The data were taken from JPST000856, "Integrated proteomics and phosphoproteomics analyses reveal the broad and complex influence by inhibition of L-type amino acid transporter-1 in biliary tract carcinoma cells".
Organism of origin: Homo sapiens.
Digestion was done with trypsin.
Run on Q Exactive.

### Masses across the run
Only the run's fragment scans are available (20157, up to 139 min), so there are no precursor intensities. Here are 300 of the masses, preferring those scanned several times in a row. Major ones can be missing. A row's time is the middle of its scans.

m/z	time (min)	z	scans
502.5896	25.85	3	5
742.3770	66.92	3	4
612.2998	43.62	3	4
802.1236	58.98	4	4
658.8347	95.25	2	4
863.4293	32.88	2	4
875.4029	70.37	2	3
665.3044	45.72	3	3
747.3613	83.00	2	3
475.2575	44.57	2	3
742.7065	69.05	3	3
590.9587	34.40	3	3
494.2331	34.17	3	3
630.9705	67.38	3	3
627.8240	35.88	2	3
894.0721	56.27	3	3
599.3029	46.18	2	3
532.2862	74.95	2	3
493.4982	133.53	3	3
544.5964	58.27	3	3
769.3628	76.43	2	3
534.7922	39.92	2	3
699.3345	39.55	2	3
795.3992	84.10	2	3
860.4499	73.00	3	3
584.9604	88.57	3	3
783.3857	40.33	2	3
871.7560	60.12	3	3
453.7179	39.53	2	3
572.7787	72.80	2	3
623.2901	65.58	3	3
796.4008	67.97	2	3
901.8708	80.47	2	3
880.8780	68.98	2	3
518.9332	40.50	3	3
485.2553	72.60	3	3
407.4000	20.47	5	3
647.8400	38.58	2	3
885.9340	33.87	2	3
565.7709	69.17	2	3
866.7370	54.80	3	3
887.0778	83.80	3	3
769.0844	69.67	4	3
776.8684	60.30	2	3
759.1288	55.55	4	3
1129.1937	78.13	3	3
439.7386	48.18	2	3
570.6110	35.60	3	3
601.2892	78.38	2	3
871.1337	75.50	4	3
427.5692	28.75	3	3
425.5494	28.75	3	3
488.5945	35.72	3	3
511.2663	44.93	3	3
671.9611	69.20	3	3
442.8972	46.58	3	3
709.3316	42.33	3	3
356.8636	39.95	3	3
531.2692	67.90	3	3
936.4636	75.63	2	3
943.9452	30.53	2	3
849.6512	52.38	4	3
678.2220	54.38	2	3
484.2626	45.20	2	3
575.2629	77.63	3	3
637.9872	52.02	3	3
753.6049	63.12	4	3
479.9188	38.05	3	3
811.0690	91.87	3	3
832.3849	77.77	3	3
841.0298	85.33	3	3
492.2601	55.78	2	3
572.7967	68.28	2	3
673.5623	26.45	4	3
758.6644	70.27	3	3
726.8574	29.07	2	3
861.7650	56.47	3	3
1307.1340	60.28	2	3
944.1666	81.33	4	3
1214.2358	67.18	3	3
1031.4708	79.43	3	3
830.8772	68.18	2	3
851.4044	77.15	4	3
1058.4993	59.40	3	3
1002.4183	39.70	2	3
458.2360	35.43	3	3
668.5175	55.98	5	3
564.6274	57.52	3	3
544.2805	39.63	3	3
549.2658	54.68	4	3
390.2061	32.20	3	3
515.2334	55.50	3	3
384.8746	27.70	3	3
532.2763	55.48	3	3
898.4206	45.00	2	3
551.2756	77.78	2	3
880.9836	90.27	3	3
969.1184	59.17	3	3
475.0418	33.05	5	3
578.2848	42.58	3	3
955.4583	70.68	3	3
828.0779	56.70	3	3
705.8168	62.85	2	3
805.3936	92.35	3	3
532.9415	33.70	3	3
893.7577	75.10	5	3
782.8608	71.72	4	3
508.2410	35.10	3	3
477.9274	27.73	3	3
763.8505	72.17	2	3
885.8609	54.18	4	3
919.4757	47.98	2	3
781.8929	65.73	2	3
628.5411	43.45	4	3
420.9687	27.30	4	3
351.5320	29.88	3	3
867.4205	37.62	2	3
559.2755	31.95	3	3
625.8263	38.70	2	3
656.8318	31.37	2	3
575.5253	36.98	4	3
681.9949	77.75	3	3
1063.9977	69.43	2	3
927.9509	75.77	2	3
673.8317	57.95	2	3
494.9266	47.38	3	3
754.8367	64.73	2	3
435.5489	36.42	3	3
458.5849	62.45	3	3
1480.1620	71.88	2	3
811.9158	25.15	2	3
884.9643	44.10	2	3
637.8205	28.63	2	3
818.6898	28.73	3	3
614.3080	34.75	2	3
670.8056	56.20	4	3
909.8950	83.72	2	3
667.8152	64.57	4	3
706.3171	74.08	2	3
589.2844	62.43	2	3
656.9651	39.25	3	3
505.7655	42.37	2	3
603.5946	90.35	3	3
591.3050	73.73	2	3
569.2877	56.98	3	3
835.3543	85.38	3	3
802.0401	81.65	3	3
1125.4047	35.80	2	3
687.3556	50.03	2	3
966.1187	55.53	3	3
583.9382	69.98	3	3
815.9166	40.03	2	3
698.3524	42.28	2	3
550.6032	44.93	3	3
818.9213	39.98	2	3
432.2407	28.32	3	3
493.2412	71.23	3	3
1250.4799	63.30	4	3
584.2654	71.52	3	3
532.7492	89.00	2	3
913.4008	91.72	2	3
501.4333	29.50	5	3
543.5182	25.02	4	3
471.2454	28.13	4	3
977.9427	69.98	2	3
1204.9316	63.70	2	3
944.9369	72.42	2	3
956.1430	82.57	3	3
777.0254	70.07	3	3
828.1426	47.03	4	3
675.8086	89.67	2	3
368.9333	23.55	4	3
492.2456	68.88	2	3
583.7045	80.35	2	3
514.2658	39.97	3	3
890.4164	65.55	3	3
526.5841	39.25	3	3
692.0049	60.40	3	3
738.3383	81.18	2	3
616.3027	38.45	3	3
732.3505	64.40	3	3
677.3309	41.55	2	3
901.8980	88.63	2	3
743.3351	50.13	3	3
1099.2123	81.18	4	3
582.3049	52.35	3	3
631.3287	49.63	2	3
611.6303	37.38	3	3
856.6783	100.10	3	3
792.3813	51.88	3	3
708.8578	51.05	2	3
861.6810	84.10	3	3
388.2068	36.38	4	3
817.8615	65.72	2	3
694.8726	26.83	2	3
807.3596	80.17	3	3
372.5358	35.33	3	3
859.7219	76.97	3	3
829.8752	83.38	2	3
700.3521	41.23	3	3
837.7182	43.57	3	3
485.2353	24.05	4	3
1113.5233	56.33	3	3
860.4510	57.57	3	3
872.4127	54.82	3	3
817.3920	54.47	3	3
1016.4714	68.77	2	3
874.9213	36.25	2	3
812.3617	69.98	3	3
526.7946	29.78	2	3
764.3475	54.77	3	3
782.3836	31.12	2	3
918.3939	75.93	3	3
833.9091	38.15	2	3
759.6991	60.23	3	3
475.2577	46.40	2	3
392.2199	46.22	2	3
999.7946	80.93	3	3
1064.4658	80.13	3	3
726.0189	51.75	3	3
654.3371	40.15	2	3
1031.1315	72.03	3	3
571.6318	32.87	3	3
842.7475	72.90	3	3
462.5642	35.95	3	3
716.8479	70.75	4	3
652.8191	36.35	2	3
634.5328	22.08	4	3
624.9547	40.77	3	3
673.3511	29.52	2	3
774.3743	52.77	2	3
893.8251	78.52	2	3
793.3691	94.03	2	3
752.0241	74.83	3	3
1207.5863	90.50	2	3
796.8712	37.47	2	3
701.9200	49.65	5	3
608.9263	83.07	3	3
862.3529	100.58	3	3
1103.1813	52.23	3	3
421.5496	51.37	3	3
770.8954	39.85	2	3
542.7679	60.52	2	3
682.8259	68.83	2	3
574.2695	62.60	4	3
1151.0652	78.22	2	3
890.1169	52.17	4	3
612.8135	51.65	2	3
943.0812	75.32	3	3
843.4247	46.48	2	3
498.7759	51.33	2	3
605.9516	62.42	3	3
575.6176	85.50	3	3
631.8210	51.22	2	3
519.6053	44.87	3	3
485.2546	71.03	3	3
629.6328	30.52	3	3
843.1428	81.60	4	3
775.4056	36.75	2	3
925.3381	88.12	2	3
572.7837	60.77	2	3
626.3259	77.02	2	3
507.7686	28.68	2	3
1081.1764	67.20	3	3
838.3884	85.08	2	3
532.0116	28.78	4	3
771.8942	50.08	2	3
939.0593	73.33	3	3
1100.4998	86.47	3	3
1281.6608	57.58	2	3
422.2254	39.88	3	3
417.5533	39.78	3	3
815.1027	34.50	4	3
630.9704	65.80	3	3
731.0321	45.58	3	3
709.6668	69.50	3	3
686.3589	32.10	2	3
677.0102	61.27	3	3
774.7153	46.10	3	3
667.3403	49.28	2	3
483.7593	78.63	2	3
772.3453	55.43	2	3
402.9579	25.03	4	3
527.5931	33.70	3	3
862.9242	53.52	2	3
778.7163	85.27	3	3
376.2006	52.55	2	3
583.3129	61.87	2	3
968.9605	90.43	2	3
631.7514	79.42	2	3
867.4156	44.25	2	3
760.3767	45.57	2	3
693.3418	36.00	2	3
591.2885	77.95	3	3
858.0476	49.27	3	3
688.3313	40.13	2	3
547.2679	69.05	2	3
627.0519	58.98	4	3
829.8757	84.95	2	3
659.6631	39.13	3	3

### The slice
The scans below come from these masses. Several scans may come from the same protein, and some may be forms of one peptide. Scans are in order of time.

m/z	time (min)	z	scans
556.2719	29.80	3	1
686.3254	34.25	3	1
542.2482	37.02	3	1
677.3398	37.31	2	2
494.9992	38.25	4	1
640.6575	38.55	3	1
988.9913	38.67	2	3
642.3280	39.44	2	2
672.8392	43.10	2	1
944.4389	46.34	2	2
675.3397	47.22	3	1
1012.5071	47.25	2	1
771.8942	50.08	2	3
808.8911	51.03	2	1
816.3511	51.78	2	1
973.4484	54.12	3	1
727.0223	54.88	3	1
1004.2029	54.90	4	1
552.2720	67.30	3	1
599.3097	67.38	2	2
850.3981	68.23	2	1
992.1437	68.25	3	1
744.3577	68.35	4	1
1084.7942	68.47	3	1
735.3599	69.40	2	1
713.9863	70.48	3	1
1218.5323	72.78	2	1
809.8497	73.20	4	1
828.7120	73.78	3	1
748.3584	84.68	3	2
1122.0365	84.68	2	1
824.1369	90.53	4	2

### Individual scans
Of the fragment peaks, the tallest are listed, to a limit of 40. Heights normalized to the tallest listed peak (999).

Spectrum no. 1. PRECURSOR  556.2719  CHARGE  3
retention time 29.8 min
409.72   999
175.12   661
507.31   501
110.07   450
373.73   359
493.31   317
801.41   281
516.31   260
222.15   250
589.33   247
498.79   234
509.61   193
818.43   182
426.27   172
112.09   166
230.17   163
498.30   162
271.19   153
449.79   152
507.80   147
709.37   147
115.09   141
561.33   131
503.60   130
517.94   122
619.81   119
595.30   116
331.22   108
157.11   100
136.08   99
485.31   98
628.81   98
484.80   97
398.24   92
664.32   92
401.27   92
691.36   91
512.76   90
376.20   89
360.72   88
ID: (tmt)-GRYPDHS(ph)VDRR [99%]
Fragment assignments: [(175.12, "y1 +R"), (331.22, "y2 +R"), (222.15, "b2²⁺ +(tmt)-GR"), (818.43, "b5 +YPD"), (409.72, "b5²⁺"), (157.11, "y1-H2O"), (376.20, "y6-H3PO4²⁺"), (426.27, "b2-NH3"), (589.33, "b3-NH3"), (801.41, "b5-NH3"), (512.76, "b7-H3PO4²⁺"), (619.81, "b9-H3PO4²⁺"), (110.07, "imm. H"), (112.09, "imm. R-NH3"), (136.08, "imm. Y"), (230.17, "intact tag")]

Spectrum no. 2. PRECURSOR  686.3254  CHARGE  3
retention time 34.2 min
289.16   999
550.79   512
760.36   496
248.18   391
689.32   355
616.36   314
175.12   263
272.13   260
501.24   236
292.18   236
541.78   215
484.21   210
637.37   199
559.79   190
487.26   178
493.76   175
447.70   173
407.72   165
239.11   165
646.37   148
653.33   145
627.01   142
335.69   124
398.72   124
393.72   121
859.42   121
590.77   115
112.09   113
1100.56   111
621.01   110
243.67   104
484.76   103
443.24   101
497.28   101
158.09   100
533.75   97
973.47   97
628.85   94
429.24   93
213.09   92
ID: (tmt)-RQS(ph)SGSATNVASTPDNR [85%] / (tmt)-RQSS(ph)GSATNVASTPDNR [10%]
Too few site-determining ions to place the modification firmly.
Fragment assignments, assuming the first: [(175.12, "y1 +R"), (289.16, "y2 +N"), (501.24, "y4 +PD"), (689.32, "y6 +ST"), (760.36, "y7 +A"), (859.42, "y8 +V"), (973.47, "y9 +N"), (158.09, "y1-NH3"), (272.13, "y2-NH3"), (484.21, "y4-NH3"), (292.18, "b3-H3PO4²⁺"), (335.69, "b4-H3PO4²⁺"), (407.72, "b6-H3PO4²⁺"), (447.70, "b6-H2O²⁺"), (443.24, "b7-H3PO4²⁺"), (493.76, "b8-H3PO4²⁺"), (533.75, "b8-H2O²⁺"), (1100.56, "b9-H3PO4"), (550.79, "b9-H3PO4²⁺"), (590.77, "b9-H2O²⁺"), (653.33, "a3"), (213.09, "internal PD"), (112.09, "imm. R-NH3")]

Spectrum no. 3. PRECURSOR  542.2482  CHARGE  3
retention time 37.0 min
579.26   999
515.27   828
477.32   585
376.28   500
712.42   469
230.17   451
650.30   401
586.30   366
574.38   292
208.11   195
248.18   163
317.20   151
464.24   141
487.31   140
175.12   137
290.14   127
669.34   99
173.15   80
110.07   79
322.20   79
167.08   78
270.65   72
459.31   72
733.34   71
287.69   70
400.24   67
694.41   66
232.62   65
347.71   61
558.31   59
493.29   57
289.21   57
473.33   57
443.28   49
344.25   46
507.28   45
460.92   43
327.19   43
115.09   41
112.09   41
ID: (tmt)-SM(ox)DAM(ox)SS(ph)PTK(tmt) [90%] / (tmt)-SM(ox)DAM(ox)S(ph)SPTK(tmt) [10%]
Too few site-determining ions to place the modification firmly.
Fragment assignments, assuming the first: [(376.28, "y1 +K(tmt)"), (477.32, "y2 +T"), (574.38, "y3 +P"), (287.69, "y3²⁺"), (317.20, "b1 +(tmt)-S"), (464.24, "b2 +M(ox)"), (579.26, "b3 +D"), (650.30, "b4 +A"), (459.31, "y2-H2O"), (322.20, "y4-H3PO4²⁺"), (400.24, "b2-CH4SO"), (515.27, "b3-CH4SO"), (586.30, "b4-CH4SO"), (733.34, "b5-CH4SO"), (289.21, "a1"), (230.17, "intact tag")]

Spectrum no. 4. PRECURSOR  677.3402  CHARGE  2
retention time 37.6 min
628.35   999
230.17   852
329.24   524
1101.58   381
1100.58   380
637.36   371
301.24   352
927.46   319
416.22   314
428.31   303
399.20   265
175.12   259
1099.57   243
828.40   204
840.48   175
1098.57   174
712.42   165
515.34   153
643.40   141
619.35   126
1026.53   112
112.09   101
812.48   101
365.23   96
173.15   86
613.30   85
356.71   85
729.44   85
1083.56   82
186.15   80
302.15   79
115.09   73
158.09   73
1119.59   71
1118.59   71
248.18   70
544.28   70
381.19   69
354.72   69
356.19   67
ID: (tmt)-VVSQS(ph)QPGSR [99%]
Fragment assignments: [(175.12, "y1 +R"), (416.22, "y4 +PGS"), (544.28, "y5 +Q"), (329.24, "b1 +(tmt)-V"), (428.31, "b2 +V"), (515.34, "b3 +S"), (643.40, "b4 +Q"), (158.09, "y1-NH3"), (302.15, "y3-NH3"), (399.20, "y4-NH3"), (613.30, "y6-H3PO4"), (828.40, "y8-H3PO4"), (927.46, "y9-H3PO4"), (712.42, "b5-H3PO4"), (840.48, "b6-H3PO4"), (301.24, "a1"), (628.35, "precursor-H3PO4²⁺"), (112.09, "imm. R-NH3"), (230.17, "intact tag")]

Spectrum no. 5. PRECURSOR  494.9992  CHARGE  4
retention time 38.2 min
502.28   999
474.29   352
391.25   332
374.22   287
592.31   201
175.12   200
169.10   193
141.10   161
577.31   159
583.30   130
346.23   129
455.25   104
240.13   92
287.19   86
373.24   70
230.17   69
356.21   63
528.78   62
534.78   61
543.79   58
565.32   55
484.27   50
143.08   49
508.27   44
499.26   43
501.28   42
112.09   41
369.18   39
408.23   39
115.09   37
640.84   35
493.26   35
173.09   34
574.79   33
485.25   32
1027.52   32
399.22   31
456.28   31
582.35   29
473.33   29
ID: (tmt)-GSQPPPAAESQSS(ph)LRR [35%] / (tmt)-GSQPPPAAESQS(ph)SLRR [30%] / (tmt)-GSQPPPAAES(ph)QSSLRR [30%]
Too few site-determining ions to place the modification firmly.
Fragment assignments, assuming the first: [(175.12, "y1 +R"), (287.19, "b1 +(tmt)-G"), (374.22, "b2 +S"), (502.28, "b3 +Q"), (408.23, "y7-H3PO4²⁺"), (508.27, "y9-H3PO4²⁺"), (543.79, "y10-H3PO4²⁺"), (592.31, "y11-H3PO4²⁺"), (640.84, "y12-H3PO4²⁺"), (356.21, "b2-H2O"), (484.27, "b3-H2O"), (485.25, "b3-NH3"), (346.23, "a2"), (474.29, "a3"), (115.09, "internal AA-CO"), (141.10, "internal PA-CO"), (143.08, "internal AA"), (169.10, "internal PA"), (240.13, "internal PAA"), (369.18, "internal PAAE"), (112.09, "imm. R-NH3"), (230.17, "intact tag")]

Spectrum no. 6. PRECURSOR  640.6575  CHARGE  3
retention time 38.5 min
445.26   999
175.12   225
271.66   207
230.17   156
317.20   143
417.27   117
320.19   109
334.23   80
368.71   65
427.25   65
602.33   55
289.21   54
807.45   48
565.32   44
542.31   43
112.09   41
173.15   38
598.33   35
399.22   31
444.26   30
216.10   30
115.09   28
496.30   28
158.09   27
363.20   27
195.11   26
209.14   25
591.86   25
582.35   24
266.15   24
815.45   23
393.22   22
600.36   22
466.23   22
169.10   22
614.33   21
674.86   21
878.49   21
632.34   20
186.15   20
ID: (tmt)-SQPPPAAESQSS(ph)LRR [45%] / (tmt)-SQPPPAAESQS(ph)SLRR [45%] / (tmt)-SQPPPAAES(ph)QSSLRR [10%]
Too few site-determining ions to place the modification firmly.
Fragment assignments, assuming the first: [(175.12, "y1 +R"), (317.20, "b1 +(tmt)-S"), (445.26, "b2 +Q"), (542.31, "b3 +P"), (807.45, "b6 +PPA"), (878.49, "b7 +A"), (158.09, "y1-NH3"), (600.36, "y5-H3PO4"), (815.45, "y7-H3PO4"), (427.25, "b2-H2O"), (289.21, "a1"), (417.27, "a2"), (169.10, "internal PA"), (195.11, "internal PP"), (216.10, "internal SQ"), (266.15, "internal PPA"), (363.20, "internal PPPA"), (466.23, "internal PPAAE"), (112.09, "imm. R-NH3"), (230.17, "intact tag")]

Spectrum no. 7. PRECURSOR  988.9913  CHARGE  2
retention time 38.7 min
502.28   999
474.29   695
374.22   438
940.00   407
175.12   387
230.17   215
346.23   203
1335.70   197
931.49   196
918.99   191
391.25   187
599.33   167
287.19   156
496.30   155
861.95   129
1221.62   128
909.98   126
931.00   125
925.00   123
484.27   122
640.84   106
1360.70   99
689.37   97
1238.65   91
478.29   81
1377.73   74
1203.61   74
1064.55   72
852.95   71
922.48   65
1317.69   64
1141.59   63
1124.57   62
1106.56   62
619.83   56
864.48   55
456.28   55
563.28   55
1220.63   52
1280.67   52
ID: (tmt)-GSQPPPAAESQSS(ph)LRR [40%] / (tmt)-GSQPPPAAESQS(ph)SLRR [30%] / (tmt)-GSQPPPAAES(ph)QSSLRR [15%]
Too few site-determining ions to place the modification firmly.
Fragment assignments, assuming the first: [(175.12, "y1 +R"), (287.19, "b1 +(tmt)-G"), (374.22, "b2 +S"), (502.28, "b3 +Q"), (599.33, "b4 +P"), (864.48, "b7 +PPA"), (1064.55, "b9 +AE"), (1280.67, "y12-H3PO4"), (640.84, "y12-H3PO4²⁺"), (1377.73, "y13-H3PO4"), (689.37, "y13-H3PO4²⁺"), (484.27, "b3-H2O"), (852.95, "b15-H3PO4²⁺"), (346.23, "a2"), (474.29, "a3"), (940.00, "precursor-H3PO4²⁺"), (563.28, "internal PPPAAE"), (230.17, "intact tag")]

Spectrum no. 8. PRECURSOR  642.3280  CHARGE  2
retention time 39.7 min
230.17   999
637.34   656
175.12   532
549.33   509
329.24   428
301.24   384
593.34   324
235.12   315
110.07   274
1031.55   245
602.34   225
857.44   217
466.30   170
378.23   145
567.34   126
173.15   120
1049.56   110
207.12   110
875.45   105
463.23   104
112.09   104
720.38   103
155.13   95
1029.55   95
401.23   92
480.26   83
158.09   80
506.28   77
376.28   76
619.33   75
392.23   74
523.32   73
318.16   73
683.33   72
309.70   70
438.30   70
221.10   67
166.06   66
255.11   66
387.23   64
ID: (tmt)-VHT(ph)PHLDR [99%]
Fragment assignments: [(175.12, "y1 +R"), (637.34, "y5"), (329.24, "b1 +(tmt)-V"), (466.30, "b2 +H"), (158.09, "y1-NH3"), (619.33, "y5-H2O"), (720.38, "y6-H3PO4"), (857.44, "y7-H3PO4"), (549.33, "b3-H3PO4"), (392.23, "b5-H3PO4²⁺"), (506.28, "b7-H3PO4²⁺"), (301.24, "a1"), (438.30, "a2"), (593.34, "precursor-H3PO4²⁺"), (207.12, "internal PH-CO"), (235.12, "internal PH"), (463.23, "internal PHLD"), (110.07, "imm. H"), (112.09, "imm. R-NH3"), (230.17, "intact tag")]

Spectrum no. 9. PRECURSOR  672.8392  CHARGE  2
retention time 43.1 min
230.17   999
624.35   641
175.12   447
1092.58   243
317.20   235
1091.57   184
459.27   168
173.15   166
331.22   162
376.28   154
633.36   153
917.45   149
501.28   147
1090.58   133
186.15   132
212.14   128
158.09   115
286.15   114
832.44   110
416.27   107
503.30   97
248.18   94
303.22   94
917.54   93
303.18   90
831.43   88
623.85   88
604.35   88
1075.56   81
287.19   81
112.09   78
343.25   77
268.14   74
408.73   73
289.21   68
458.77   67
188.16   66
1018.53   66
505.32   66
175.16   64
ID: (tmt)-SVSTTGS(ph)LQR [90%] / (tmt)-SVSTT(ph)GSLQR [5%]
Too few site-determining ions to place the modification firmly.
Fragment assignments, assuming the first: [(175.12, "y1 +R"), (303.18, "y2 +Q"), (317.20, "b1 +(tmt)-S"), (416.27, "b2 +V"), (503.30, "b3 +S"), (604.35, "b4 +T"), (158.09, "y1-NH3"), (286.15, "y2-NH3"), (831.43, "b7-H3PO4"), (289.21, "a1"), (623.85, "precursor-H3PO4²⁺"), (112.09, "imm. R-NH3"), (230.17, "intact tag")]

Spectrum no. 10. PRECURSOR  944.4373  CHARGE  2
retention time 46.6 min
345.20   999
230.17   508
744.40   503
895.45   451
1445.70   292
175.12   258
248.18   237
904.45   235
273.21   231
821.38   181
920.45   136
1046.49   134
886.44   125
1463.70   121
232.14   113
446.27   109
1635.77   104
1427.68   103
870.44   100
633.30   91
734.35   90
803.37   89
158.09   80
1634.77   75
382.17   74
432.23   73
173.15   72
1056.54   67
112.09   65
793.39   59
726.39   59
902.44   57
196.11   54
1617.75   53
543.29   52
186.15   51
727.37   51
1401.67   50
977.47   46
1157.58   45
ID: (tmt)-N(deam)S(ph)SNTSVGSPSNTIGR [70%] / (tmt)-NSSNTSVGS(ph)PSNTIGR isolated at M+1 [20%]
Fragment assignments, assuming the first: [(175.12, "y1 +R"), (232.14, "y2 +G"), (446.27, "y4 +TI"), (744.40, "y7 +PSN"), (345.20, "b1 +(tmt)-N(deam)"), (158.09, "y1-NH3"), (543.29, "y5-NH3"), (726.39, "y7-H2O"), (727.37, "y7-NH3"), (870.44, "y9-H2O"), (1056.54, "y11-H2O"), (1157.58, "y12-H2O"), (803.37, "b6-H3PO4"), (902.44, "b7-H3PO4"), (1046.49, "b9-H3PO4"), (895.45, "precursor-H3PO4²⁺"), (112.09, "imm. R-NH3"), (230.17, "intact tag")]

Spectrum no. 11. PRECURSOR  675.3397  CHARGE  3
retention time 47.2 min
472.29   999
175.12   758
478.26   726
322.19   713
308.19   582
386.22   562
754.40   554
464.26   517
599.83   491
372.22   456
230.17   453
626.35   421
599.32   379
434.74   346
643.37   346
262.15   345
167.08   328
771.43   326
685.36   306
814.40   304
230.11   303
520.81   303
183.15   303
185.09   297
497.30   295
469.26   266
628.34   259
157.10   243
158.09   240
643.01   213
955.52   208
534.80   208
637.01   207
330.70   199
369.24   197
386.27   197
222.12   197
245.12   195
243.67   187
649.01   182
ID: (tmt)-RQEQPSIESTS(ph)PISR [65%] / (tmt)-RQEQPSIES(ph)TSPISR [20%] / (tmt)-RQEQPSIEST(ph)SPISR [10%]
Too few site-determining ions to place the modification firmly.
Fragment assignments, assuming the first: [(175.12, "y1 +R"), (262.15, "y2 +S"), (472.29, "y4 +PI"), (386.27, "b1 +(tmt)-R"), (643.37, "b3 +QE"), (322.19, "b3²⁺"), (771.43, "b4 +Q"), (386.22, "b4²⁺"), (434.74, "b5²⁺ +P"), (955.52, "b6 +S"), (478.26, "b6²⁺"), (534.80, "b7²⁺ +I"), (599.32, "b8²⁺ +E"), (158.09, "y1-NH3"), (245.12, "y2-NH3"), (497.30, "b2-NH3"), (626.35, "b3-NH3"), (754.40, "b4-NH3"), (469.26, "b6-H2O²⁺"), (157.10, "internal PS-CO"), (167.08, "internal PS-H2O"), (185.09, "internal PS"), (230.17, "intact tag"), (599.83, "b8²⁺ isotope")]

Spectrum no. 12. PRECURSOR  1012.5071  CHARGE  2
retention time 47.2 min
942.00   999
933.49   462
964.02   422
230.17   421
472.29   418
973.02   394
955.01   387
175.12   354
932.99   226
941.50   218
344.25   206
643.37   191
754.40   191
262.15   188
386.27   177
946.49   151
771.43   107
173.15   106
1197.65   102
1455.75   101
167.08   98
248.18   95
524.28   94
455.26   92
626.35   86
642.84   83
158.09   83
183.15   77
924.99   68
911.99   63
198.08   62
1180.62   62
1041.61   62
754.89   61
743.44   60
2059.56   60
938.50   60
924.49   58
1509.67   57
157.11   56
ID: (tmt)-RQEQPSIESTS(ph)PISR [90%] / (tmt)-RQEQPSIEST(ph)SPISR [5%]
Too few site-determining ions to place the modification firmly.
Fragment assignments, assuming the first: [(175.12, "y1 +R"), (262.15, "y2 +S"), (472.29, "y4 +PI"), (386.27, "b1 +(tmt)-R"), (643.37, "b3 +QE"), (771.43, "b4 +Q"), (1197.65, "b8"), (642.84, "b9²⁺ +S"), (157.11, "y1-H2O"), (158.09, "y1-NH3"), (455.26, "y4-NH3"), (626.35, "b3-NH3"), (754.40, "b4-NH3"), (1180.62, "b8-NH3"), (743.44, "a4"), (230.17, "intact tag")]

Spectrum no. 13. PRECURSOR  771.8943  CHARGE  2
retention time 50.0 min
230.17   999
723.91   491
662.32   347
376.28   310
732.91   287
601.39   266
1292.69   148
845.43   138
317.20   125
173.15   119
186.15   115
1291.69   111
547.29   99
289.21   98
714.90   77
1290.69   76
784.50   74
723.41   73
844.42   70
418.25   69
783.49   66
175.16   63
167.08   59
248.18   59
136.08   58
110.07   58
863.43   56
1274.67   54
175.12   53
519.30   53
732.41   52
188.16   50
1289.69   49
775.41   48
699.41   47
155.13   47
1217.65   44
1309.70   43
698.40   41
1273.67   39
ID: (tmt)-STEDLS(ph)PQK(tmt) [99%]
Fragment assignments: [(376.28, "y1 +K(tmt)"), (601.39, "y3 +PQ"), (317.20, "b1 +(tmt)-S"), (418.25, "b2 +T"), (547.29, "b3 +E"), (662.32, "b4 +D"), (775.41, "b5 +L"), (783.49, "y5-H3PO4"), (844.42, "b6-H3PO4"), (289.21, "a1"), (519.30, "a3"), (230.17, "intact tag")]

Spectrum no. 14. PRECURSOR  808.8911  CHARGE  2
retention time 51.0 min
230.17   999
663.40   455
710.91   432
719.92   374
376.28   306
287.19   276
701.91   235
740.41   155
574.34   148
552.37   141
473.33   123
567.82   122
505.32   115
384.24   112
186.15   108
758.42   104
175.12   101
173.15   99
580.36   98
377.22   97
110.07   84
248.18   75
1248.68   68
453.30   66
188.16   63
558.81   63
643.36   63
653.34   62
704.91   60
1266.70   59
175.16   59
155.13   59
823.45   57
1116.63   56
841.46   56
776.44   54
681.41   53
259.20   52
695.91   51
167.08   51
ID: (tmt)-GPPVT(ph)PSS(ph)EK(tmt) [75%] / (tmt)-GPPVT(ph)PS(ph)SEK(tmt) [15%] / (tmt)-GPPVTPS(ph)S(ph)EK(tmt) [10%]
Too few site-determining ions to place the modification firmly.
Fragment assignments, assuming the first: [(376.28, "y1 +K(tmt)"), (505.32, "y2 +E"), (287.19, "b1 +(tmt)-G"), (384.24, "b2 +P"), (580.36, "b4 +PV"), (574.34, "y3-H3PO4"), (758.42, "y5-H3PO4"), (663.40, "b5-H3PO4"), (259.20, "a1"), (453.30, "a3"), (552.37, "a4"), (230.17, "intact tag")]

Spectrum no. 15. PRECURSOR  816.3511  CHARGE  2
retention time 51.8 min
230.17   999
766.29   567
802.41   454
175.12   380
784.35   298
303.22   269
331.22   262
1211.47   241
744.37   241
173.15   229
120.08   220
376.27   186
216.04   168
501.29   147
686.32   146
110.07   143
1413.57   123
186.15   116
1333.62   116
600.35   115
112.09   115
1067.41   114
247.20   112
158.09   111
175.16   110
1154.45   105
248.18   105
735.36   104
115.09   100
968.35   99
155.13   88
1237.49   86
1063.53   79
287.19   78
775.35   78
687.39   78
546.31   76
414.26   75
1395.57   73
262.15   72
ID: (tmt)-TM(ox)SVSDFNY(ph)SR [85%] / (tmt)-TM(ox)SVS(ph)DFNYSR [10%]
Too few site-determining ions to place the modification firmly.
Fragment assignments, assuming the first: [(175.12, "y1 +R"), (262.15, "y2 +S"), (766.29, "y5 +FNY(ph)"), (968.35, "y7 +SD"), (1067.41, "y8 +V"), (1154.45, "y9 +S"), (331.22, "b1 +(tmt)-T"), (158.09, "y1-NH3"), (1237.49, "y10-CH4SO"), (414.26, "b2-CH4SO"), (501.29, "b3-CH4SO"), (600.35, "b4-CH4SO"), (687.39, "b5-CH4SO"), (802.41, "b6-CH4SO"), (1063.53, "b8-CH4SO"), (303.22, "a1"), (784.35, "precursor-CH4SO²⁺"), (112.09, "imm. R-NH3"), (120.08, "imm. F"), (216.04, "imm. Y(ph)"), (230.17, "intact tag")]

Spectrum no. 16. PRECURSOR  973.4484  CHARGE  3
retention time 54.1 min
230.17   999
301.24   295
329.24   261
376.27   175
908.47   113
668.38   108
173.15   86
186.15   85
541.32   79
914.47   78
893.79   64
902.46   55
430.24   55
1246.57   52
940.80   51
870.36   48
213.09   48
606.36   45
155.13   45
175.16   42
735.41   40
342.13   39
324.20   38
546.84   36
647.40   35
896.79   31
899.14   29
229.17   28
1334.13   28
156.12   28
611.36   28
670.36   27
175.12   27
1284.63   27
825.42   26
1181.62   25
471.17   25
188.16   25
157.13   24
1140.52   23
ID: unassigned

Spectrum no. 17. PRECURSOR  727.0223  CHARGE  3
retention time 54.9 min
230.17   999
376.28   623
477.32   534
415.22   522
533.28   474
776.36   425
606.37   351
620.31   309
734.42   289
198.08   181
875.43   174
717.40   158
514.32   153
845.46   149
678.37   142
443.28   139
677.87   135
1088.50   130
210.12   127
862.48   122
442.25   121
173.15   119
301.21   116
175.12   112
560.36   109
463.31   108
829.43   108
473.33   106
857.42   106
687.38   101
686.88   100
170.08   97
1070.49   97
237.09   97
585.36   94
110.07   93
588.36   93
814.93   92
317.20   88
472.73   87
ID: (tmt)-STDSS(ph)SVSGSLQQETK(tmt) [55%] / (tmt)-STDSSS(ph)VSGSLQQETK(tmt) [35%]
Too few site-determining ions to place the modification firmly.
Fragment assignments, assuming the first: [(376.28, "y1 +K(tmt)"), (477.32, "y2 +T"), (606.37, "y3 +E"), (734.42, "y4 +Q"), (862.48, "y5 +Q"), (317.20, "b1 +(tmt)-S"), (533.28, "b3 +TD"), (620.31, "b4 +S"), (588.36, "y3-H2O"), (717.40, "y4-NH3"), (845.46, "y5-NH3"), (776.36, "b6-H3PO4"), (875.43, "b7-H3PO4"), (230.17, "intact tag")]

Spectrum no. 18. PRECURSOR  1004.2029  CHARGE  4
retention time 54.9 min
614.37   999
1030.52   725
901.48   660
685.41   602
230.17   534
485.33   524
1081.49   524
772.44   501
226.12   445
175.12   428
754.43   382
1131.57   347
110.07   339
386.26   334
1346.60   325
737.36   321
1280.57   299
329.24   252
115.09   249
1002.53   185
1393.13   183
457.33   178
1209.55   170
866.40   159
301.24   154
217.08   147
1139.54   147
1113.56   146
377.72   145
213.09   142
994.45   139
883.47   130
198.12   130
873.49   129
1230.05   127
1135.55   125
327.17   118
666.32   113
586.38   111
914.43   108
ID: (tmt)-VGVEASEETPQTSSSSARPGT(ph)PSDHQSQEASQFER isolated at M+1 [25%] / (tmt)-VGVEASEETPQTS(ph)SSSARPGTPSDHQSQEASQFER isolated at M+1 [15%] / (tmt)-VGVEASEETPQTSS(ph)SSARPGTPSDHQSQEASQFER isolated at M+1 [15%] / (tmt)-VGVEASEETPQTSSSS(ph)ARPGTPSDHQSQEASQFER isolated at M+1 [15%]
Too few site-determining ions to place the modification firmly.
Fragment assignments, assuming the first: [(175.12, "y1 +R"), (226.12, "y3²⁺ +FE"), (666.32, "y5 +SQ"), (737.36, "y6 +A"), (866.40, "y7 +E"), (994.45, "y8 +Q"), (1081.49, "y9 +S"), (1209.55, "y10 +Q"), (1346.60, "y11 +H"), (329.24, "b1 +(tmt)-V"), (386.26, "b2 +G"), (485.33, "b3 +V"), (614.37, "b4 +E"), (685.41, "b5 +A"), (772.44, "b6 +S"), (901.48, "b7 +E"), (1030.52, "b8 +E"), (1131.57, "b9 +T"), (754.43, "b6-H2O"), (883.47, "b7-H2O"), (1113.56, "b9-H2O"), (1135.55, "b21-H3PO4²⁺"), (301.24, "a1"), (457.33, "a3"), (586.38, "a4"), (873.49, "a7"), (1002.53, "a8"), (217.08, "internal SE"), (327.17, "internal TPQ"), (110.07, "imm. H"), (230.17, "intact tag")]

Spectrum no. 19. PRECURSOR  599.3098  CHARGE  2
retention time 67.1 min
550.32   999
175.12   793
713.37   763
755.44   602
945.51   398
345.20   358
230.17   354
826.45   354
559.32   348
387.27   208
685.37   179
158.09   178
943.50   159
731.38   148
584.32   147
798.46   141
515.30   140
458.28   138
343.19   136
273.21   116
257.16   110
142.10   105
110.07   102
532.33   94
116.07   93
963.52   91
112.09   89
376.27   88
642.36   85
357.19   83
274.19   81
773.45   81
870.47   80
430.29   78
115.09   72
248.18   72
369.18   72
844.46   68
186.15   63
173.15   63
ID: (tmt)-DLGS(ph)ELVR [99%]
Fragment assignments: [(175.12, "y1 +R"), (274.19, "y2 +V"), (387.27, "y3 +L"), (345.20, "b1 +(tmt)-D"), (458.28, "b2 +L"), (515.30, "b3 +G"), (158.09, "y1-NH3"), (257.16, "y2-NH3"), (642.36, "y6-H3PO4"), (755.44, "y7-H3PO4"), (584.32, "b4-H3PO4"), (713.37, "b5-H3PO4"), (826.45, "b6-H3PO4"), (430.29, "a2"), (550.32, "precursor-H3PO4²⁺"), (112.09, "imm. R-NH3"), (230.17, "intact tag")]

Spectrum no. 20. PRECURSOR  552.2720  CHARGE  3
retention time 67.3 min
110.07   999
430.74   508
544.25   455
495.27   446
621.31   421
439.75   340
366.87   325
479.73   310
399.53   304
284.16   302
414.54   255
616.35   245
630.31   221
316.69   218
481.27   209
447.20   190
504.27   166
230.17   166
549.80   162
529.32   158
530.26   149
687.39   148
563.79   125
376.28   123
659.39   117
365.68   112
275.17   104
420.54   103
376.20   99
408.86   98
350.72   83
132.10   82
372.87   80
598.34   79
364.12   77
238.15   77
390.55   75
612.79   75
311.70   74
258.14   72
ID: (tmt)-YRT(ph)IDEHDAII [99%]
Fragment assignments: [(132.10, "y1 +I"), (275.17, "b2²⁺ +(tmt)-YR"), (365.68, "b3²⁺ +T(ph)"), (479.73, "b5²⁺ +ID"), (544.25, "b6²⁺ +E"), (612.79, "b7²⁺ +H"), (316.69, "b3-H3PO4²⁺"), (430.74, "b5-H3PO4²⁺"), (495.27, "b6-H3PO4²⁺"), (563.79, "b7-H3PO4²⁺"), (621.31, "b8-H3PO4²⁺"), (110.07, "imm. H"), (230.17, "intact tag")]

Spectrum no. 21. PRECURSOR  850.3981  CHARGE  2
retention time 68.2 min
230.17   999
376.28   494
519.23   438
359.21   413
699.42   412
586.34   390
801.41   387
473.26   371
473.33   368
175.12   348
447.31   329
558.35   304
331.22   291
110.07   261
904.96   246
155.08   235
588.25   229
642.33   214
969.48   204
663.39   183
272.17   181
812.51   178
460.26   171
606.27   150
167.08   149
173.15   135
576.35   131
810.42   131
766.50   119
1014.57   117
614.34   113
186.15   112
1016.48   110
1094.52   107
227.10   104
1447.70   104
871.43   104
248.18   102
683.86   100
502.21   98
ID: (tmt)-ENLLLSDS(ph)PSC(cam)R [90%] / (tmt)-ENLLLS(ph)DSPSC(cam)R [5%]
Too few site-determining ions to place the modification firmly.
Fragment assignments, assuming the first: [(175.12, "y1 +R"), (519.23, "y4 +PSC(cam)"), (359.21, "b1 +(tmt)-E"), (473.26, "b2 +N"), (586.34, "b3 +L"), (699.42, "b4 +L"), (812.51, "b5 +L"), (1014.57, "b7 +SD"), (502.21, "y4-NH3"), (588.25, "y5-H3PO4"), (1016.48, "y9-H3PO4"), (331.22, "a1"), (558.35, "a3"), (801.41, "precursor-H3PO4²⁺"), (230.17, "intact tag")]

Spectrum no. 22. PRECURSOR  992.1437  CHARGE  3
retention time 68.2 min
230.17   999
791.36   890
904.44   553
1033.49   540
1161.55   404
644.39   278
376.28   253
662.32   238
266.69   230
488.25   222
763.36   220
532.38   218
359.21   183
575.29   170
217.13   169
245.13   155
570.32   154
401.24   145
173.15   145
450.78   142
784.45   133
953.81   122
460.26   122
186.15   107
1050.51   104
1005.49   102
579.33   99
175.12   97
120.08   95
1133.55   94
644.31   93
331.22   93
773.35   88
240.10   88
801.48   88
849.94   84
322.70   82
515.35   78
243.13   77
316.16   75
ID: (tmt)-EESSELEQPFAQDTS(ph)SVGPDRK(tmt) [40%] / (tmt)-EESSELEQPFAQDTSS(ph)VGPDRK(tmt) [30%] / (tmt)-EESSELEQPFAQDT(ph)SSVGPDRK(tmt) [25%]
Too few site-determining ions to place the modification firmly.
Fragment assignments, assuming the first: [(376.28, "y1 +K(tmt)"), (532.38, "y2 +R"), (266.69, "y2²⁺"), (801.48, "y5 +GPD"), (401.24, "y5²⁺"), (450.78, "y6²⁺ +V"), (359.21, "b1 +(tmt)-E"), (488.25, "b2 +E"), (575.29, "b3 +S"), (662.32, "b4 +S"), (791.36, "b5 +E"), (904.44, "b6 +L"), (1033.49, "b7 +E"), (1161.55, "b8 +Q"), (515.35, "y2-NH3"), (784.45, "y5-NH3"), (579.33, "y9-H3PO4²⁺"), (644.31, "b4-H2O"), (773.35, "b5-H2O"), (331.22, "a1"), (460.26, "a2"), (763.36, "a5"), (1005.49, "a7"), (1133.55, "a8"), (217.13, "internal PF-CO"), (243.13, "internal EL"), (245.13, "internal PF"), (316.16, "internal PFA"), (120.08, "imm. F"), (230.17, "intact tag")]

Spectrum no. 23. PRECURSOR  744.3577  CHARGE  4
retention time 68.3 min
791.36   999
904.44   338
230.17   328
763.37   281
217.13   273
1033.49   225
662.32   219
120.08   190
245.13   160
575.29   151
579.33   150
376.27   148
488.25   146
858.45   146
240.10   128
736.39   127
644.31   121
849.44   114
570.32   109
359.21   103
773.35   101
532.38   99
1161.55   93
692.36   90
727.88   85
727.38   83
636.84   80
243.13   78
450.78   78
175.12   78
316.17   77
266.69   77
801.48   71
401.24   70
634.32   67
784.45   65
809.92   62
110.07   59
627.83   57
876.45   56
ID: (tmt)-EESSELEQPFAQDTS(ph)SVGPDRK(tmt) [40%] / (tmt)-EESSELEQPFAQDT(ph)SSVGPDRK(tmt) [35%] / (tmt)-EESSELEQPFAQDTSS(ph)VGPDRK(tmt) [25%]
Too few site-determining ions to place the modification firmly.
Fragment assignments, assuming the first: [(376.27, "y1 +K(tmt)"), (532.38, "y2 +R"), (266.69, "y2²⁺"), (801.48, "y5 +GPD"), (401.24, "y5²⁺"), (450.78, "y6²⁺ +V"), (359.21, "b1 +(tmt)-E"), (488.25, "b2 +E"), (575.29, "b3 +S"), (662.32, "b4 +S"), (791.36, "b5 +E"), (904.44, "b6 +L"), (1033.49, "b7 +E"), (1161.55, "b8 +Q"), (784.45, "y5-NH3"), (579.33, "y9-H3PO4²⁺"), (636.84, "y10-H3PO4²⁺"), (736.39, "y12-H3PO4²⁺"), (809.92, "y13-H3PO4²⁺"), (858.45, "y14-H3PO4²⁺"), (644.31, "b4-H2O"), (773.35, "b5-H2O"), (634.32, "a4"), (763.37, "a5"), (876.45, "a6"), (217.13, "internal PF-CO"), (243.13, "internal EL"), (245.13, "internal PF"), (316.17, "internal PFA"), (120.08, "imm. F"), (230.17, "intact tag")]

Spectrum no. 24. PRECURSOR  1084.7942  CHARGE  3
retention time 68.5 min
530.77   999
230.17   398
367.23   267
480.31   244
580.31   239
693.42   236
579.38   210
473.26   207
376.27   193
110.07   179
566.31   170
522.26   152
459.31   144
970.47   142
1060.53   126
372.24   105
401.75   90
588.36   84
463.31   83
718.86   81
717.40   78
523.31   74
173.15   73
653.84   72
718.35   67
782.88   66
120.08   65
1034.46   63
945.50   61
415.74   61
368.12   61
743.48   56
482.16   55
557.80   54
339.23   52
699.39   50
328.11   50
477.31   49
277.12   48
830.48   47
ID: (tmt)-HIVNHDDVFEESEELS(ph)S(ph)DEEM(ox)K(tmt) [40%] / (tmt)-HIVNHDDVFEES(ph)EELS(ph)SDEEM(ox)K(tmt) [30%] / (tmt)-HIVNHDDVFEES(ph)EELSS(ph)DEEM(ox)K(tmt) [25%]
Too few site-determining ions to place the modification firmly.
Fragment assignments, assuming the first: [(376.27, "y1 +K(tmt)"), (523.31, "y2 +M(ox)"), (367.23, "b1 +(tmt)-H"), (480.31, "b2 +I"), (579.38, "b3 +V"), (693.42, "b4 +N"), (830.48, "b5 +H"), (415.74, "b5²⁺"), (945.50, "b6 +D"), (473.26, "b6²⁺"), (1060.53, "b7 +D"), (530.77, "b7²⁺"), (580.31, "b8²⁺ +V"), (653.84, "b9²⁺ +F"), (782.88, "b11²⁺ +EE"), (459.31, "y2-CH4SO"), (588.36, "y3-CH4SO"), (717.40, "y4-CH4SO"), (522.26, "b7-NH3²⁺"), (339.23, "a1"), (277.12, "internal FE"), (368.12, "internal HDD"), (482.16, "internal NHDD"), (110.07, "imm. H"), (120.08, "imm. F"), (230.17, "intact tag")]

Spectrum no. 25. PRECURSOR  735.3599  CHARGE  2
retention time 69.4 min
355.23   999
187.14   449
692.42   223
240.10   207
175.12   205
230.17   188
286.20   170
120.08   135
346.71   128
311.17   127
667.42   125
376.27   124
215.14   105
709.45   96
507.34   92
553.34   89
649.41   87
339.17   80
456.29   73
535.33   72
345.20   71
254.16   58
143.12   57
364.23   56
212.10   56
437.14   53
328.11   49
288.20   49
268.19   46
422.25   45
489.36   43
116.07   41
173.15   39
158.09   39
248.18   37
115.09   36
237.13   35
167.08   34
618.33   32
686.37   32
ID: (ac)-AGS(ph)VADSDAVVK(tmt) [70%] / (ac)-AGSVADS(ph)DAVVK(tmt) [20%]
Too few site-determining ions to place the modification firmly.
Fragment assignments, assuming the first: [(376.27, "y1 +K(tmt)"), (437.14, "b4"), (240.10, "b3-H3PO4"), (339.17, "b4-H3PO4"), (686.37, "precursor-H3PO4²⁺"), (230.17, "intact tag")]

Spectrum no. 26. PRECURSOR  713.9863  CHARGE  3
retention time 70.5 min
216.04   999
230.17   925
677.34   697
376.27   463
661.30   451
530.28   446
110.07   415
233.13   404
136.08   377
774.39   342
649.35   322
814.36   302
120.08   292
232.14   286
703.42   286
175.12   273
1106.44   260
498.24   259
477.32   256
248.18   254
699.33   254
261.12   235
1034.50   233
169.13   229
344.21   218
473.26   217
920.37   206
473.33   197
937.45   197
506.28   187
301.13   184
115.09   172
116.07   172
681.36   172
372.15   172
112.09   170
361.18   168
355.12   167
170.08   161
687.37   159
ID: (tmt)-NEGFY(ph)ADPYLYHEGR [99%]
Fragment assignments: [(175.12, "y1 +R"), (232.14, "y2 +G"), (361.18, "y3 +E"), (498.24, "y4 +H"), (661.30, "y5 +Y"), (774.39, "y6 +L"), (937.45, "y7 +Y"), (1034.50, "y8 +P"), (344.21, "b1 +(tmt)-N"), (473.26, "b2 +E"), (530.28, "b3 +G"), (677.34, "b4 +F"), (920.37, "b5 +Y(ph)"), (1106.44, "b7 +AD"), (649.35, "a4"), (233.13, "internal PY-CO"), (261.12, "internal PY"), (301.13, "internal YH"), (110.07, "imm. H"), (112.09, "imm. R-NH3"), (120.08, "imm. F"), (136.08, "imm. Y"), (216.04, "imm. Y(ph)"), (230.17, "intact tag")]

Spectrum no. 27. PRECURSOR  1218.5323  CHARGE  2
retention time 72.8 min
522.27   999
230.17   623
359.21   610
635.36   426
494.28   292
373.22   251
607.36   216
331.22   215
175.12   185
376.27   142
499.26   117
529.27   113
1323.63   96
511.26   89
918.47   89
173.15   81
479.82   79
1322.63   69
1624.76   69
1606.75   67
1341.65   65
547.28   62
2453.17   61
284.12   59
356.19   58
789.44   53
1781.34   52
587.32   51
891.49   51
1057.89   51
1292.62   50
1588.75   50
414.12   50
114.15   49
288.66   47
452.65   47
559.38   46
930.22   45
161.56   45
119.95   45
ID: (tmt)-EYIPGQ(deam)PPLS(ph)QSS(ph)DSSPTR [25%] / (tmt)-EYIPGQPPLS(ph)QS(ph)SDSSPTR isolated at M+1 [20%] / (tmt)-EYIPGQPPLS(ph)QSSDSS(ph)PTR isolated at M+1 [10%] / (tmt)-EYIPGQPPLS(ph)QSS(ph)DSSPTR isolated at M+1 [10%]
Fragment assignments, assuming the first: [(175.12, "y1 +R"), (373.22, "y3 +PT"), (547.28, "y5 +SS"), (359.21, "b1 +(tmt)-E"), (522.27, "b2 +Y"), (635.36, "b3 +I"), (918.47, "b6 +PGQ(deam)"), (356.19, "y3-NH3"), (529.27, "y5-H2O"), (331.22, "a1"), (494.28, "a2"), (607.36, "a3"), (284.12, "internal PGQ(deam)"), (230.17, "intact tag")]

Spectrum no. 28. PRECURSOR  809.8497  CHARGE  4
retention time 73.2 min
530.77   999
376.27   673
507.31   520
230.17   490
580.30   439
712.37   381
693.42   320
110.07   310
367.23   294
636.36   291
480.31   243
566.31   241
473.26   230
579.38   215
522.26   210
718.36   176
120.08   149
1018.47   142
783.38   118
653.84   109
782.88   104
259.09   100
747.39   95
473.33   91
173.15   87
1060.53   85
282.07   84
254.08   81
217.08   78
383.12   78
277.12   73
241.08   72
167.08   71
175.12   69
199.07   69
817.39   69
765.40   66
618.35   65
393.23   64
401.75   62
ID: (tmt)-HIVNHDDVFEES(ph)EELS(ph)SDEEMK(tmt) [50%] / (tmt)-HIVNHDDVFEES(ph)EELSS(ph)DEEMK(tmt) [40%] / (tmt)-HIVNHDDVFEESEELS(ph)S(ph)DEEMK(tmt) [10%]
Too few site-determining ions to place the modification firmly.
Fragment assignments, assuming the first: [(376.27, "y1 +K(tmt)"), (507.31, "y2 +M"), (636.36, "y3 +E"), (765.40, "y4 +E"), (367.23, "b1 +(tmt)-H"), (480.31, "b2 +I"), (579.38, "b3 +V"), (693.42, "b4 +N"), (473.26, "b6²⁺ +HD"), (1060.53, "b7 +D"), (530.77, "b7²⁺"), (580.30, "b8²⁺ +V"), (653.84, "b9²⁺ +F"), (718.36, "b10²⁺ +E"), (782.88, "b11²⁺ +E"), (522.26, "b11³⁺"), (618.35, "y3-H2O"), (747.39, "y4-H2O"), (817.39, "b12-H3PO4²⁺"), (241.08, "internal EE-H2O"), (259.09, "internal EE"), (277.12, "internal FE"), (110.07, "imm. H"), (120.08, "imm. F"), (230.17, "intact tag"), (783.38, "b11²⁺ isotope")]

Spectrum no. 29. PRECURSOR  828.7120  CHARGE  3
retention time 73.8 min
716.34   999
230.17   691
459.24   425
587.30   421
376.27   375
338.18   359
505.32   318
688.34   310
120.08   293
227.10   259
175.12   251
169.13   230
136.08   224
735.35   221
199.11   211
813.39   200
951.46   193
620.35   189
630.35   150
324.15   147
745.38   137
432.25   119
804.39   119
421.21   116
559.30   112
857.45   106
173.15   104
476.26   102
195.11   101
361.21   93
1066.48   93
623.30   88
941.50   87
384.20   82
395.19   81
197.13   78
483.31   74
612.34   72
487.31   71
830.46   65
ID: (tmt)-NDQEPPPEALDFS(ph)DDEK(tmt) [99%]
Fragment assignments: [(376.27, "y1 +K(tmt)"), (505.32, "y2 +E"), (620.35, "y3 +D"), (459.24, "b2 +(tmt)-ND"), (587.30, "b3 +Q"), (716.34, "b4 +E"), (813.39, "b5 +P"), (487.31, "y2-H2O"), (804.39, "y5-H3PO4"), (951.46, "y6-H3PO4"), (1066.48, "y7-H3PO4"), (559.30, "a3"), (688.34, "a4"), (195.11, "internal PP"), (199.11, "internal EP-CO"), (227.10, "internal EP"), (324.15, "internal EPP"), (395.19, "internal PPEA"), (421.21, "internal EPPP"), (623.30, "internal PPEALD"), (120.08, "imm. F"), (230.17, "intact tag")]

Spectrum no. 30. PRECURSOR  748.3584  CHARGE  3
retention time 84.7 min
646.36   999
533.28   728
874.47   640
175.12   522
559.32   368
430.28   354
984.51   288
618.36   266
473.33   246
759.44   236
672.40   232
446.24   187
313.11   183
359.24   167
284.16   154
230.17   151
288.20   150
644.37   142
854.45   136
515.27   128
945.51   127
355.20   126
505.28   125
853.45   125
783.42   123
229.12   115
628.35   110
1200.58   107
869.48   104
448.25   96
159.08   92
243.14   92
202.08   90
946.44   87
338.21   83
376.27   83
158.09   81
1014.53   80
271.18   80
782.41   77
ID: (tmt)-SESLIDASEDS(ph)QLEAAIR [98%]
Fragment assignments: [(175.12, "y1 +R"), (288.20, "y2 +I"), (359.24, "y3 +A"), (430.28, "y4 +A"), (559.32, "y5 +E"), (672.40, "y6 +L"), (446.24, "b2 +(tmt)-SE"), (533.28, "b3 +S"), (646.36, "b4 +L"), (759.44, "b5 +I"), (874.47, "b6 +D"), (945.51, "b7 +A"), (158.09, "y1-NH3"), (271.18, "y2-NH3"), (869.48, "y8-H3PO4"), (984.51, "y9-H3PO4"), (1200.58, "y11-H3PO4"), (515.27, "b3-H2O"), (628.35, "b4-H2O"), (1014.53, "b8-H2O"), (505.28, "a3"), (618.36, "a4"), (159.08, "internal AS"), (229.12, "internal ID"), (230.17, "intact tag")]

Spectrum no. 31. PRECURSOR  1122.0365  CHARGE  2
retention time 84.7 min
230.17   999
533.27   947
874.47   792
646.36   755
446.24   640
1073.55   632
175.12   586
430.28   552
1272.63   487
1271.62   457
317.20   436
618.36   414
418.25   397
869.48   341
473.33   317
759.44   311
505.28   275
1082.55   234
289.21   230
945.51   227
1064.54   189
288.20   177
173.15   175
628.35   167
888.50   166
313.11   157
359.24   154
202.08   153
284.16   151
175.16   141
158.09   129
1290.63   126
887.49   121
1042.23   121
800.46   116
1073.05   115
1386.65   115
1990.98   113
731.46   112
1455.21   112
The same neutral mass as scan 30, at another charge and at about the same time. A modification may sit on another residue here, which would move the fragments between the two sites. The peaks in common include scan 30's b4, b5, b6, b7, y1, y2, y3 and y4.
ID: (tmt)-SESLIDAS(ph)EDSQLEAAIR [60%] / (tmt)-SESLIDASEDS(ph)QLEAAIR [35%]
Too few site-determining ions to place the modification firmly.
Fragment assignments, assuming the first: [(175.12, "y1 +R"), (288.20, "y2 +I"), (359.24, "y3 +A"), (430.28, "y4 +A"), (800.46, "y7 +QLE"), (887.49, "y8 +S"), (317.20, "b1 +(tmt)-S"), (446.24, "b2 +E"), (533.27, "b3 +S"), (646.36, "b4 +L"), (759.44, "b5 +I"), (874.47, "b6 +D"), (945.51, "b7 +A"), (158.09, "y1-NH3"), (869.48, "y8-H2O"), (1271.62, "y12-H3PO4"), (1386.65, "y13-H3PO4"), (628.35, "b4-H2O"), (289.21, "a1"), (418.25, "a2"), (505.28, "a3"), (618.36, "a4"), (1073.05, "precursor-H3PO4²⁺"), (230.17, "intact tag"), (1272.63, "y12-H3PO4 isotope")]

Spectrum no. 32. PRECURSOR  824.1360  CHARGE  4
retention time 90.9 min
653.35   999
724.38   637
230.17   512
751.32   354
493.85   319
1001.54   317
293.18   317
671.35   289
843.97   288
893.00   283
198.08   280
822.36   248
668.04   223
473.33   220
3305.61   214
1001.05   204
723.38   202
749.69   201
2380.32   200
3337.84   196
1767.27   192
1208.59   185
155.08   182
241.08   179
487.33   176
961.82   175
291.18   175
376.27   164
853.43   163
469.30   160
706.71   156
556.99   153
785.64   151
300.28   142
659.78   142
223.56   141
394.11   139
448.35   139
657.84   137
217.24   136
ID: unassigned

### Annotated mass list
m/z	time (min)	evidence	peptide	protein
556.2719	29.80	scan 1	(tmt)-GRYPDHS(ph)VDRR	SAFB
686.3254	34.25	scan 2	(tmt)-RQS(ph)SGSATNVASTPDNR (site uncertain)	CLASP1
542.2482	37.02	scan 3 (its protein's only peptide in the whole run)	(tmt)-SM(ox)DAM(ox)SS(ph)PTK(tmt) (site uncertain)	MACF1 (rests on one peptide)
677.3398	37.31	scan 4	(tmt)-VVSQS(ph)QPGSR	a variant or close relative of CLASP1
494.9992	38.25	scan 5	(tmt)-GSQPPPAAESQSS(ph)LRR (site uncertain)	EPB41L2
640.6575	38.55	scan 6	(tmt)-SQPPPAAESQSS(ph)LRR (site uncertain)	EPB41L2
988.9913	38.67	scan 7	(tmt)-GSQPPPAAESQSS(ph)LRR (site uncertain)	EPB41L2
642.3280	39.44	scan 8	(tmt)-VHT(ph)PHLDR	MET
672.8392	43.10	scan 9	(tmt)-SVSTTGS(ph)LQR (site uncertain)	CLASP1
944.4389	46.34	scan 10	(tmt)-N(deam)S(ph)SNTSVGSPSNTIGR (modification uncertain)	CLASP1
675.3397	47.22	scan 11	(tmt)-RQEQPSIESTS(ph)PISR (site uncertain)	KIAA1217
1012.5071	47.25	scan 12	(tmt)-RQEQPSIESTS(ph)PISR (site uncertain)	KIAA1217
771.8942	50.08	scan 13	(tmt)-STEDLS(ph)PQK(tmt)	ERBIN
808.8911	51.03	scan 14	(tmt)-GPPVT(ph)PSS(ph)EK(tmt) (site uncertain)	CLASP1
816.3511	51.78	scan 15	(tmt)-TM(ox)SVSDFNY(ph)SR (site uncertain)	ERBIN
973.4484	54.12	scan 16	unassigned	-
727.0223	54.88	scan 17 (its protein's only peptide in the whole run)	(tmt)-STDSS(ph)SVSGSLQQETK(tmt) (site uncertain)	CAAP1 (rests on one peptide)
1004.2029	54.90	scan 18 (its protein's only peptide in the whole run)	(tmt)-VGVEASEETPQTSSSSARPGT(ph)PSDHQSQEASQFER isolated at M+1 (only a guess)	GIGYF2, if the peptide is right (rests on one peptide)
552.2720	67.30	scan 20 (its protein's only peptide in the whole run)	(tmt)-YRT(ph)IDEHDAII	TMEM123 (rests on one peptide)
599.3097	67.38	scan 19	(tmt)-DLGS(ph)ELVR	MET
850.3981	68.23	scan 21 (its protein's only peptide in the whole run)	(tmt)-ENLLLSDS(ph)PSC(cam)R (site uncertain)	ROCK2 (rests on one peptide)
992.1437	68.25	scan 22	(tmt)-EESSELEQPFAQDTS(ph)SVGPDRK(tmt) (site uncertain)	SAFB (or a close relative)
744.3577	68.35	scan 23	(tmt)-EESSELEQPFAQDTS(ph)SVGPDRK(tmt) (site uncertain)	SAFB (or a close relative)
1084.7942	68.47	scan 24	(tmt)-HIVNHDDVFEESEELS(ph)S(ph)DEEM(ox)K(tmt) (site uncertain)	ERBIN
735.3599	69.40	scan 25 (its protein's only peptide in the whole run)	(ac)-AGS(ph)VADSDAVVK(tmt) (site uncertain)	LGALSL (rests on one peptide)
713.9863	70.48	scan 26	(tmt)-NEGFY(ph)ADPYLYHEGR	KIAA1217
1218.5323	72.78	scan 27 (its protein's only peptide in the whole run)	(tmt)-EYIPGQ(deam)PPLS(ph)QSS(ph)DSSPTR (only a guess)	EPRS1, if the peptide is right (rests on one peptide)
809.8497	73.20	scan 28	(tmt)-HIVNHDDVFEES(ph)EELS(ph)SDEEMK(tmt) (site uncertain)	ERBIN
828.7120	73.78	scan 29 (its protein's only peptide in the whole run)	(tmt)-NDQEPPPEALDFS(ph)DDEK(tmt)	NAF1 (rests on one peptide)
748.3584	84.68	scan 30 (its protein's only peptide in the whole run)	(tmt)-SESLIDASEDS(ph)QLEAAIR	UBXN7 (rests on one peptide)
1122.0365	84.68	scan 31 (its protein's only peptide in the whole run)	(tmt)-SESLIDAS(ph)EDSQLEAAIR (site uncertain)	UBXN7 (rests on one peptide)
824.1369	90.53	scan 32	unassigned	-

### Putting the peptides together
- Scans 1, 22 and 23: 2 peptides of Scaffold attachment factor B1 (SAFB, Q15424). These scans cover residues 232-253 and 755-765 of its 915 residues. 1 of the peptides could also come from a close relative.
- Scans 2, 4, 9, 10 and 14: 5 peptides of CLIP-associating protein 1 (CLASP1, Q7Z460) or of its close relatives.
- Scans 5, 6 and 7: 2 peptides of Band 4.1-like protein 2 (EPB41L2, O43491). These scans cover residues 46-61 of its 1005 residues.
- Scans 8 and 19: 2 peptides of Hepatocyte growth factor receptor (MET, P08581). These scans cover residues 963-970 and 975-982 of its 1390 residues.
- Scans 11, 12 and 26: 2 peptides of Sickle tail protein homolog (KIAA1217, Q5T5P2). These scans cover residues 389-403 and 1640-1654 of its 1943 residues.
- Scans 13, 15, 24 and 28: 3 peptides of Erbin (ERBIN, Q96RT1). These scans cover residues 587-608, 852-860 and 1156-1166 of its 1412 residues.